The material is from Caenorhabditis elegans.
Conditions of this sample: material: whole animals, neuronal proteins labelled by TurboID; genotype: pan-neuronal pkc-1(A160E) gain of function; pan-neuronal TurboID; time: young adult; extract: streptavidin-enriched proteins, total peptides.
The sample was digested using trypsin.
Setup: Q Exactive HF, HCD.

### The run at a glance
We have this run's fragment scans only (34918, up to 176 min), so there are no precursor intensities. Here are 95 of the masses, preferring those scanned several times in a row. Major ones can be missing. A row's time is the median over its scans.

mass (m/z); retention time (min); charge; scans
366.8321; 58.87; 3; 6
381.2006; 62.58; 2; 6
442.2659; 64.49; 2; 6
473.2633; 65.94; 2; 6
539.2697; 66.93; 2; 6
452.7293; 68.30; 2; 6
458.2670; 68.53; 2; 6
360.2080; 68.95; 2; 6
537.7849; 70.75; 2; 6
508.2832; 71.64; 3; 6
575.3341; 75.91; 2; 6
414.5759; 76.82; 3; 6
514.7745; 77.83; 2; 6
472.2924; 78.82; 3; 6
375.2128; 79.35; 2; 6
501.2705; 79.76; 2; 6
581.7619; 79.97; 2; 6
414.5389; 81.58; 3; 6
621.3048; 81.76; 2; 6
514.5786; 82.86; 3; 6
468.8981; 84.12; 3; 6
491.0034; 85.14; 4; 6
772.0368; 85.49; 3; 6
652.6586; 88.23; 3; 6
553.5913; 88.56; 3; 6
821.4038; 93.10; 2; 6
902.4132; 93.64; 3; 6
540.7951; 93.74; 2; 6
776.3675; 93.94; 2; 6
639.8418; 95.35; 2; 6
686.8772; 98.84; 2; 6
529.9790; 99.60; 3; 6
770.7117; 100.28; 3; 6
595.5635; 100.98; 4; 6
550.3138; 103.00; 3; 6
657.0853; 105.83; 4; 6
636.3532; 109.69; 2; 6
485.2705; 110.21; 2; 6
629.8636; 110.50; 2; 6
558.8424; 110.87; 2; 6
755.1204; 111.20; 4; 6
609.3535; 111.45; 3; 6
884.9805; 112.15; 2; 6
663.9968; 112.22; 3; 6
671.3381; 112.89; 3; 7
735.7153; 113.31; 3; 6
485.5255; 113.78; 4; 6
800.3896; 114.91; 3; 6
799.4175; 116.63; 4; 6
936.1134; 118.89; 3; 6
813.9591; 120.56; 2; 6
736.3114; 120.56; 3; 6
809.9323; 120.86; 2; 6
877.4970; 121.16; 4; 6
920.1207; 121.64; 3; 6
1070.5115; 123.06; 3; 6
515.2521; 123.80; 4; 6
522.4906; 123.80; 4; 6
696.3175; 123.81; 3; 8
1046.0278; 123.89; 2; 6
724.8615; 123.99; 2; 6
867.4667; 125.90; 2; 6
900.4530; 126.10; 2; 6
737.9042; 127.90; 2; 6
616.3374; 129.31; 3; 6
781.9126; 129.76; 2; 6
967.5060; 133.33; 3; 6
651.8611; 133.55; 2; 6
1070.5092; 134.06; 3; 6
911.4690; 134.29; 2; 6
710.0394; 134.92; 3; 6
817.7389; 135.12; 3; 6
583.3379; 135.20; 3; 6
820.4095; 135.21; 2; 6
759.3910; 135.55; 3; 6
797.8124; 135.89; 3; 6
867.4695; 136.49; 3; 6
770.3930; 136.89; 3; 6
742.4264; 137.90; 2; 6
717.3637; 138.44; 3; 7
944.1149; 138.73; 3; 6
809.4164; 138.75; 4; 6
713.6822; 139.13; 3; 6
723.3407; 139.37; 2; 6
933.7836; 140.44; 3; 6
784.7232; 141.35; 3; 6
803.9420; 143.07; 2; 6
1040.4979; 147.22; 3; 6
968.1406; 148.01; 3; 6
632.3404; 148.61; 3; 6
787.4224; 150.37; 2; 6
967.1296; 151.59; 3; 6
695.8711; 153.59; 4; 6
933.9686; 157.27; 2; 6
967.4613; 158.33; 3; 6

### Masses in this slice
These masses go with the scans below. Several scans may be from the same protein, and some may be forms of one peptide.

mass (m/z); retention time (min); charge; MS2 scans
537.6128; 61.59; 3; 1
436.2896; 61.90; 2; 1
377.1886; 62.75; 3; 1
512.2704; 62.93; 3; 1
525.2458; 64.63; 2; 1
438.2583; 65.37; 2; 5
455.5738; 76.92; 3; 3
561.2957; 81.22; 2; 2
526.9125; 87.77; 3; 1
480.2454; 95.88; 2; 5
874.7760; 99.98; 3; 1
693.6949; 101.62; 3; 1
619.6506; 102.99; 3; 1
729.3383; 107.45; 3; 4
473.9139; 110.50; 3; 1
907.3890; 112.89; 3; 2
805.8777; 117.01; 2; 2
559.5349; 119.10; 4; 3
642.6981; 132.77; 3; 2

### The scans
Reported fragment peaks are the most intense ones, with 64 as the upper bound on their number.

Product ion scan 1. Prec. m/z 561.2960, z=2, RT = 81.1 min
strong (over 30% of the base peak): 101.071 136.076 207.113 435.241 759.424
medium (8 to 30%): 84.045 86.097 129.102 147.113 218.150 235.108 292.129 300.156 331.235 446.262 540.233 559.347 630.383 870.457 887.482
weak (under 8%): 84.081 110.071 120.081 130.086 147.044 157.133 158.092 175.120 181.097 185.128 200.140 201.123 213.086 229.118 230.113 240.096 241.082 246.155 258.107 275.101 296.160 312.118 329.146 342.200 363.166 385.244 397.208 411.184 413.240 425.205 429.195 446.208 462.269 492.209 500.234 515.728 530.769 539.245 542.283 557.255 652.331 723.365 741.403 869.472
Explained peaks: 147.113: y1; 218.150: y2; 331.235: y3; 446.262: y4; 559.347: y5; 630.383: y6; 759.424: y7; 887.482: y8; 235.108: b2; 363.166: b3; 492.209: b4; 129.102: y1-18; 130.086: y1-17; 200.140: y2-18; 201.123: y2-17; 869.472: y8-18; 870.457: y8-17; 435.241: y8-18^2; 207.113: a2; 157.133: internal-AL-28; 185.128: internal-AL; 229.118: internal-LD; 230.113: internal-QE-28; 240.096: internal-QE-18; 258.107: internal-QE; 292.129: internal-YQ; 300.156: internal-ALD; 329.146: internal-QEA; 342.200: internal-LDI; 413.240: internal-ALDI; 429.195: internal-EALD; 84.045: imm. E-18; 84.081: imm. K-17; 86.097: imm. L/I; 101.071: imm. Q; 136.076: imm. Y
Call: AYQEALDIAK
Confidence in the match: near certain, 99%
Protein: 14-3-3-like protein 1 (par-5, P41932)

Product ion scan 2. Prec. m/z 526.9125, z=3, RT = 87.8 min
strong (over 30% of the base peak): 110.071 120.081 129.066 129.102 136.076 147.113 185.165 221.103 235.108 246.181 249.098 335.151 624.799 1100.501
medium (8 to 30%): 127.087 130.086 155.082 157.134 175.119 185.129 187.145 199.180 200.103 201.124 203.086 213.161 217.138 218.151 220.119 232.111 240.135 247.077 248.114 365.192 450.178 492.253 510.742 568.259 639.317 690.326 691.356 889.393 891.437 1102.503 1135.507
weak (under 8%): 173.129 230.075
Explained peaks: 175.119: y1; 335.151: y2; 450.178: y3; 691.356: y5; 891.437: y7; 510.742: y8^2; 1135.507: y9; 568.259: y9^2; 624.799: y10^2; 690.326: y11^2; 129.066: b2; 200.103: b3
Call: AGAMLDEAEKLDC(+57.02)R
Confidence in the match: near certain, 99%
Protein: Calponin-homology (CH) domain-containing protein (plst-1, U4PMA7)

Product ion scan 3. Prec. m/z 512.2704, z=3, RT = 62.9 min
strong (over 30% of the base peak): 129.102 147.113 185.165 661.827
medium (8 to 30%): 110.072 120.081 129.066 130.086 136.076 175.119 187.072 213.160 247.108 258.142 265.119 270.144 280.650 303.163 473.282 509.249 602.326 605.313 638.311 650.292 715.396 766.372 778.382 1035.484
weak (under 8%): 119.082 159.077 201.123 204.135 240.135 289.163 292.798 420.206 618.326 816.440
Explained peaks: 147.113: y1; 420.206: y4; 650.292: y6; 778.382: y7; 1035.484: y9; 661.827: y12^2; 213.160: b2; 129.102: y1-18; 130.086: y1-17; 258.142: y2-18; 509.249: y9-18^2; 185.165: a2; 159.077: internal-EG-28; 187.072: internal-EG; 201.123: internal-IS
Call: VISSIEQKTEGSEK
Confidence in the match: very likely, 90%
Protein: 14-3-3-like protein 1 (par-5, P41932) (or a close relative)

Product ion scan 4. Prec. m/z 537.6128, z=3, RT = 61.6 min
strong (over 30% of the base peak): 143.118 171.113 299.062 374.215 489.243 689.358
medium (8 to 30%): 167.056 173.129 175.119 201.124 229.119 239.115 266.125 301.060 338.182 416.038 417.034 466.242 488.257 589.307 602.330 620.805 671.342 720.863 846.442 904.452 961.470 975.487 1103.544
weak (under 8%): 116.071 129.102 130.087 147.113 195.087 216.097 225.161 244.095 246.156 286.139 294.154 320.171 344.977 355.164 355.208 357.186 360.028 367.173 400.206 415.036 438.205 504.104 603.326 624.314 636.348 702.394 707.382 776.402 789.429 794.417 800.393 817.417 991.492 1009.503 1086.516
Explained peaks: 175.119: y1; 246.156: y2; 374.215: y3; 489.243: y4; 602.330: y5; 689.358: y6; 817.417: y7; 904.452: y8; 975.487: y9; 1103.544: y10; 620.805: y11^2; 720.863: y13^2; 171.113: b2; 636.348: b6; 707.382: b7; 794.417: b8; 1009.503: b10; 357.186: y3-17; 800.393: y7-17; 400.206: y7-18^2; 1086.516: y10-17; 776.402: b8-18; 991.492: b10-18; 143.118: a2; 173.129: internal-VT-28; 201.124: internal-VT; 216.097: internal-SQ; 229.119: internal-ID; 239.115: internal-TH; 244.095: internal-DQ; 266.125: internal-HQ; 320.171: internal-VTH-18; 338.182: internal-VTH; 367.173: internal-THQ; 466.242: internal-VTHQ
Call: AVVTHQASQSIDQAR
Confidence in the match: near certain, 99%
Protein: Probable acyl-coenzyme A oxidase acox-1.5 (acox-1.5, P34355)

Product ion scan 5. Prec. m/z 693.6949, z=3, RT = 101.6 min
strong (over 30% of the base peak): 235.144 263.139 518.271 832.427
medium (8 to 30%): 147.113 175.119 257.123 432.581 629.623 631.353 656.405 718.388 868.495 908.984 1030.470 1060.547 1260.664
Explained peaks: 175.119: y1; 518.271: y5; 631.353: y6; 718.388: y7; 832.427: y8; 1060.547: y10; 1260.664: y12; 908.984: y17^2; 263.139: b2; 235.144: a2
Call: YVVDVDKSIDINSLNTGAR
Confidence in the match: very likely, 90%
Protein: 26S proteasome regulatory subunit 8 (rpt-6, Q9XTT9)

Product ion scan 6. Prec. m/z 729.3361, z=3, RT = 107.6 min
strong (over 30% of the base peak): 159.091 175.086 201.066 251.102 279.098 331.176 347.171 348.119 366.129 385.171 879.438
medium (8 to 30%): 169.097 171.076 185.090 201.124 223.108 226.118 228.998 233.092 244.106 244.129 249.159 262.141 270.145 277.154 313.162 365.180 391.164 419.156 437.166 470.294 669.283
Explained peaks: nothing assigned
Call: unidentified

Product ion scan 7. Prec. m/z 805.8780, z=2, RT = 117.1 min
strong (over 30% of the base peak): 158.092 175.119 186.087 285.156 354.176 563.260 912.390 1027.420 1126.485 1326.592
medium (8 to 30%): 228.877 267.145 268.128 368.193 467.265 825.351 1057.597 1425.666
Explained peaks: 175.119: y1; 563.260: y4; 825.351: y6; 912.390: y7; 1027.420: y8; 1126.485: y9; 1326.592: y11; 1425.666: y12; 186.087: b2; 285.156: b3; 267.145: b3-18; 268.128: b3-17; 354.176: b4-18; 467.265: b5-18; 158.092: a2
Call: NAVSIVDSFDIC(+57.02)DR
Confidence in the match: near certain, 99%
Protein: Probable acyl-coenzyme A oxidase acox-1.5 (acox-1.5, P34355)

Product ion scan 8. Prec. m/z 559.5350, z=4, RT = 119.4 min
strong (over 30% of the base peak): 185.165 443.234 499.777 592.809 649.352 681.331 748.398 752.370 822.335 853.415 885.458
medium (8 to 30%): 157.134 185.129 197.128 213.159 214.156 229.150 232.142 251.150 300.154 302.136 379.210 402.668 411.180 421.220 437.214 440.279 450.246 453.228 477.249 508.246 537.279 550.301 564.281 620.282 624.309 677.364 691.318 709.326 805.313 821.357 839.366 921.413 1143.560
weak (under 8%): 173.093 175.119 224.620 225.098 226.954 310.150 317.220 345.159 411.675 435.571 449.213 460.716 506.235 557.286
Explained peaks: 317.220: y3; 477.249: y4; 564.281: y5; 677.364: y6; 748.398: y7; 885.458: y8; 443.234: y8^2; 499.777: y9^2; 557.286: y10^2; 592.809: y11^2; 649.352: y12^2; 839.366: b8; 449.213: b4-17; 224.620: b4-18^2; 506.235: b5-17; 620.282: b6-17; 310.150: b6-18^2; 821.357: b8-18; 822.335: b8-17; 411.180: b8-18^2; 411.675: b8-17^2; 921.413: b9-17; 460.716: b9-18^2; 214.156: a2; 157.134: internal-LA-28; 185.129: internal-LA; 185.165: internal-VL-28; 213.159: internal-VL; 225.098: internal-SH; 251.150: internal-LH; 300.154: internal-LAD; 302.136: internal-SDV; 437.214: internal-ADLH
Call: QLSHGNSDVLADLHALSC(+57.02)GLK
Confidence in the match: near certain, 99%
Protein: Probable acyl-coenzyme A oxidase acox-1.5 (acox-1.5, P34355)
Likely also present: QFNFTAITAGSSAFGR (3+, m/z 558.95): 175.119: y1; 232.142: y2; 379.210: y3; 450.246: y4; 537.279: y5; 624.309: y6; 681.331: y7; 709.326: b6; 752.370: y8; 853.415: y9

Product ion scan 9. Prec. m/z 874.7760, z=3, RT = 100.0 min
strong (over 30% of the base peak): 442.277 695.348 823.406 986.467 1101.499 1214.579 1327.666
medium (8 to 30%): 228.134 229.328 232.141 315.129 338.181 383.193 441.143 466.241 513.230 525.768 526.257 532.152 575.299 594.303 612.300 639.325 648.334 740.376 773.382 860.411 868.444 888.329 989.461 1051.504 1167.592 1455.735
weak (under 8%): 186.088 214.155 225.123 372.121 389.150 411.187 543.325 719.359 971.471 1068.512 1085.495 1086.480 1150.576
Explained peaks: 338.181: y2; 466.241: y3; 594.303: y4; 695.348: y5; 823.406: y6; 986.467: y7; 1101.499: y8; 1214.579: y9; 1327.666: y10; 1455.735: y11; 186.088: b2; 315.129: b3; 1167.592: b11; 648.334: b12^2; 719.359: y11-18^2; 411.187: b4-17; 1051.504: b10-17; 525.768: b10-18^2; 526.257: b10-17^2; 1150.576: b11-17; 575.299: b11-18^2; 639.325: b12-18^2; 228.134: internal-VQ; 513.230: internal-PGTQE; 612.300: internal-PGTQEV
Call: QGEIKPGTQEVQILDYQTQQYR
Confidence in the match: near certain, 99%
Protein: Probable acyl-coenzyme A oxidase acox-1.5 (acox-1.5, P34355)

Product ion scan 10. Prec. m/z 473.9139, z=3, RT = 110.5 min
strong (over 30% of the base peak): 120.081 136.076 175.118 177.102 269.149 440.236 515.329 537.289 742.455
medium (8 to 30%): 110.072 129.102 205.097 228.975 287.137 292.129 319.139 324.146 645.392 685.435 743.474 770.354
Explained peaks: 175.118: y1; 440.236: y4; 537.289: y5; 269.149: y5^2; 324.146: b2; 770.354: b6; 110.072: imm. H; 120.081: imm. F
Call: WHLFDALPGAHR
Confidence in the match: very likely, 90%
Protein: Probable acyl-coenzyme A oxidase acox-1.5 (acox-1.5, P34355)
Likely also present: GFGGIGGLLR (2+, m/z 473.78): 205.097: b2; 319.139: b4; 515.329: y5; 685.435: y7; 742.455: y8

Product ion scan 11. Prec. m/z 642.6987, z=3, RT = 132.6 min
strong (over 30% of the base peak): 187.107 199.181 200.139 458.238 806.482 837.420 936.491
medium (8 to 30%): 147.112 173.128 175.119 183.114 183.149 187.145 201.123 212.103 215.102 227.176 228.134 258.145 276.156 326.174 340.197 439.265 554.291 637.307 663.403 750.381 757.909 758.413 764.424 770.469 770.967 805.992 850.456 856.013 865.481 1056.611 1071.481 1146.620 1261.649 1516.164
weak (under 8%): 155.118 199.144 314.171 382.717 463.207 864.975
Explained peaks: 147.112: y1; 276.156: y2; 637.307: y5; 750.381: y6; 837.420: y7; 936.491: y8; 1146.620: y10; 1261.649: y11; 850.456: y15^2; 227.176: b2; 439.265: b8^2; 258.145: y2-18; 199.181: a2; 340.197: internal-PNK; 463.207: internal-SLMM; 554.291: internal-PNKVD
Call: LLPNKVDPLVSLMMVEK
Confidence in the match: near certain, 99%
Protein: 26S proteasome regulatory subunit 8 (rpt-6, Q9XTT9)

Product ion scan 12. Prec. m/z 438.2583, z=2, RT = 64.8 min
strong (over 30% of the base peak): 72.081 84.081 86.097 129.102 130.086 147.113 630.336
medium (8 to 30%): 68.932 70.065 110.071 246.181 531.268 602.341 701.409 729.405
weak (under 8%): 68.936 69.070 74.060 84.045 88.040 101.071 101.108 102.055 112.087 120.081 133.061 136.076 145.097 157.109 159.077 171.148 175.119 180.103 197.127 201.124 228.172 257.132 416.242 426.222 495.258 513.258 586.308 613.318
Explained peaks: nothing assigned
Call: no reliable match

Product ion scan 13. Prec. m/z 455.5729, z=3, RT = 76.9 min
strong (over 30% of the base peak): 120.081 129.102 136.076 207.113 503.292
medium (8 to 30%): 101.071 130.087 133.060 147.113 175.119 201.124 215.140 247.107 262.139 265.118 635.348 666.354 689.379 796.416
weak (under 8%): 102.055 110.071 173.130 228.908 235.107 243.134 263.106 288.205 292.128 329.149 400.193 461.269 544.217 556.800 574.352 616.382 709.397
Compared with scan 1, this peptide measures about 243.12 Da heavier. Shared peaks include scan 1's b2 and y1. Moved by the same mass: scan 1's y2 to 461.269 (y4 here), y3 to 574.352 (y5 here), y4 to 689.379 (y6 here).
Explained peaks: 147.113: y1; 262.139: y2; 461.269: y4; 574.352: y5; 689.379: y6; 235.107: b2; 129.102: y1-18; 130.087: y1-17; 556.800: y10-18^2; 207.113: a2; 101.071: imm. Q; 102.055: imm. E; 136.076: imm. Y
Call: AYQEALDIAKDK
Confidence in the match: near certain, 99%
Protein: 14-3-3-like protein 1 (par-5, P41932)

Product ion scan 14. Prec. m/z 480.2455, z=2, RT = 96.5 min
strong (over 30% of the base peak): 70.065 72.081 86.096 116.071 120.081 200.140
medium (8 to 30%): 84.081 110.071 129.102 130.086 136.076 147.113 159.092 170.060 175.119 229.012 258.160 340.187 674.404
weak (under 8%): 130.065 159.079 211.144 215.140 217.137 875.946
Explained peaks: nothing assigned
Call: no reliable match

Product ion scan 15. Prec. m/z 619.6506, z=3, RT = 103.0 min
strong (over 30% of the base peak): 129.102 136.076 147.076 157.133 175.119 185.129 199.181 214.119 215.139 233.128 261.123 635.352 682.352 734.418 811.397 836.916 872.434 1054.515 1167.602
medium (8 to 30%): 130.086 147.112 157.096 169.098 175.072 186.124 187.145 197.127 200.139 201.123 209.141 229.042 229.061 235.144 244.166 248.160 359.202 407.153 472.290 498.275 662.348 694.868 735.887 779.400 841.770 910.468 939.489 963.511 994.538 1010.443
Explained peaks: 175.119: y1; 682.352: y6; 811.397: y7; 939.489: y8; 1054.515: y9; 1167.602: y10; 662.348: y12^2; 735.887: y13^2; 779.400: y14^2; 836.916: y15^2; 872.434: y16^2; 185.129: b2; 157.133: a2; 129.102: internal-GV-28; 157.096: internal-GV; 201.123: internal-LS; 407.153: internal-DSFG; 136.076: imm. Y
Call: IADSFGVLDKESGLSYR
Confidence in the match: near certain, 99%
Protein: Probable peroxiredoxin prdx-3 (prdx-3, Q21824)

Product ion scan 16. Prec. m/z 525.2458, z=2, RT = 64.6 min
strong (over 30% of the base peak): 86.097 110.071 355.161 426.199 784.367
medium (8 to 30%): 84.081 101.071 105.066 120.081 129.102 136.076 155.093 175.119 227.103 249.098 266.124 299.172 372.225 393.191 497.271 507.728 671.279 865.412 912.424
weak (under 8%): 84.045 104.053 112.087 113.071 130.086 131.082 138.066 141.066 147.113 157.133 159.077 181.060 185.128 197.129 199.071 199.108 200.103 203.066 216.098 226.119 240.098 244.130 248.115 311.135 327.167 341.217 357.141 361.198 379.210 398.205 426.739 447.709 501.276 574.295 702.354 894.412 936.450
Explained peaks: 175.119: y1; 393.191: y3; 671.279: y5; 784.367: y6; 912.424: y7; 266.124: b2; 379.210: b3; 894.412: y7-18; 447.709: y7-18^2; 248.115: b2-18; 249.098: b2-17; 361.198: b3-18; 203.066: internal-DS; 84.045: imm. Q-17; 86.097: imm. L/I; 101.071: imm. Q; 104.053: imm. M; 110.071: imm. H; 112.087: imm. R-17; 136.076: imm. Y
Call: HQIYDSMR
Confidence in the match: near certain, 99%
Protein: Probable acyl-coenzyme A oxidase acox-1.5 (acox-1.5, P34355)
Likely also present: IAYQNGEVR (2+, m/z 525.27): 185.128: b2; 574.295: y5; 702.354: y6; 865.412: y7; 936.450: y8

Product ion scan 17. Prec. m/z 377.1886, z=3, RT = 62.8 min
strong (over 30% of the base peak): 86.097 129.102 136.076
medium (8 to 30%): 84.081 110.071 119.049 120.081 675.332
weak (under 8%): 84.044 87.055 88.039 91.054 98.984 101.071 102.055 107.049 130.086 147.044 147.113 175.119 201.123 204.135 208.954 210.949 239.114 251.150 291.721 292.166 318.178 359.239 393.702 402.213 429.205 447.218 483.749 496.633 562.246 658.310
Explained peaks: 147.113: y1; 204.135: y2; 318.178: y3; 447.218: y4; 562.246: y5; 675.332: y6; 402.213: y7^2; 483.749: y8^2; 129.102: y1-18; 130.086: y1-17; 429.205: y4-18; 658.310: y6-17; 393.702: y7-17^2; 292.166: internal-YK; 84.044: imm. E-18; 84.081: imm. K-17; 86.097: imm. L/I; 87.055: imm. N; 88.039: imm. D; 102.055: imm. E; 136.076: imm. Y
Call: YYKIDENGK
Confidence in the match: near certain, 99%
Protein: Ubiquitin-like protein 1-ribosomal protein eS31 fusion protein (rps-27A, P37165)

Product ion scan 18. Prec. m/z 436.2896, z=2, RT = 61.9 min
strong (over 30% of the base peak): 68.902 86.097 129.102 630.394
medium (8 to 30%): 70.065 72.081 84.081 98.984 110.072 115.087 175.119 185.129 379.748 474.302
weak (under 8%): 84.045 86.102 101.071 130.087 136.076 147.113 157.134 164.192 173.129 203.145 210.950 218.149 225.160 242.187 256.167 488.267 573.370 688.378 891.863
Explained peaks: nothing assigned
Call: unknown

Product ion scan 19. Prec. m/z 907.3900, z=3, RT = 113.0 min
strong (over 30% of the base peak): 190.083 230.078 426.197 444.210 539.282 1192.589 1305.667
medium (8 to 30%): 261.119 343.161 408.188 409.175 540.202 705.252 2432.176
Explained peaks: 190.083: y2; 261.119: y3; 230.078: b2; 343.161: b3; 444.210: b4; 426.197: b4-18; 539.282: b5-18
Call: DNLTLWTSDVGAEDQEQEGNQEAGN
Confidence in the match: toss-up, 60%
Protein: 14-3-3-like protein 1 (par-5, P41932), if the peptide is right

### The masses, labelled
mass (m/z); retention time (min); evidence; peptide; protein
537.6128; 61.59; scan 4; AVVTHQASQSIDQAR; acox-1.5
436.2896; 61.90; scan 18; unknown; -
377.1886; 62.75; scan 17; YYKIDENGK; rps-27A
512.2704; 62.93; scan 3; VISSIEQKTEGSEK; par-5 (or a close relative)
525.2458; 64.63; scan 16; HQIYDSMR; acox-1.5
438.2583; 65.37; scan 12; unknown; -
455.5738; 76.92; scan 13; AYQEALDIAKDK; par-5
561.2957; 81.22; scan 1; AYQEALDIAK; par-5
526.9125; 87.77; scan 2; AGAMLDEAEKLDC(+57.02)R; plst-1
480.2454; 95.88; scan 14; unknown; -
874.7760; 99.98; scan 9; QGEIKPGTQEVQILDYQTQQYR; acox-1.5
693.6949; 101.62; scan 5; YVVDVDKSIDINSLNTGAR; rpt-6
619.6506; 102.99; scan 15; IADSFGVLDKESGLSYR; prdx-3
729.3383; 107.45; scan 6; unknown; -
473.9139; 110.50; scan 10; WHLFDALPGAHR; acox-1.5
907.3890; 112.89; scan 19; DNLTLWTSDVGAEDQEQEGNQEAGN (uncertain); par-5, if the peptide is right
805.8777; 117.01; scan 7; NAVSIVDSFDIC(+57.02)DR; acox-1.5
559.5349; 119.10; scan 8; QLSHGNSDVLADLHALSC(+57.02)GLK; acox-1.5
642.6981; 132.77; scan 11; LLPNKVDPLVSLMMVEK; rpt-6

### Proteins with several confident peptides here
- Scans 1, 3 and 13: 3 peptides of 14-3-3-like protein 1 (par-5, P41932). These scans cover residues 63-76 and 149-160 of its 248 residues. 1 of the peptides could also come from a close relative. Scan 19 may belong here too.
- Scans 4, 7, 8, 9, 10 and 16: 6 peptides of Probable acyl-coenzyme A oxidase acox-1.5 (acox-1.5, P34355). These scans cover residues 54-65, 321-342, 370-405, 589-596 and 601-614 of its 659 residues.
- Scans 5 and 11: 2 peptides of 26S proteasome regulatory subunit 8 (rpt-6, Q9XTT9). These scans cover residues 105-123 and 136-152 of its 416 residues.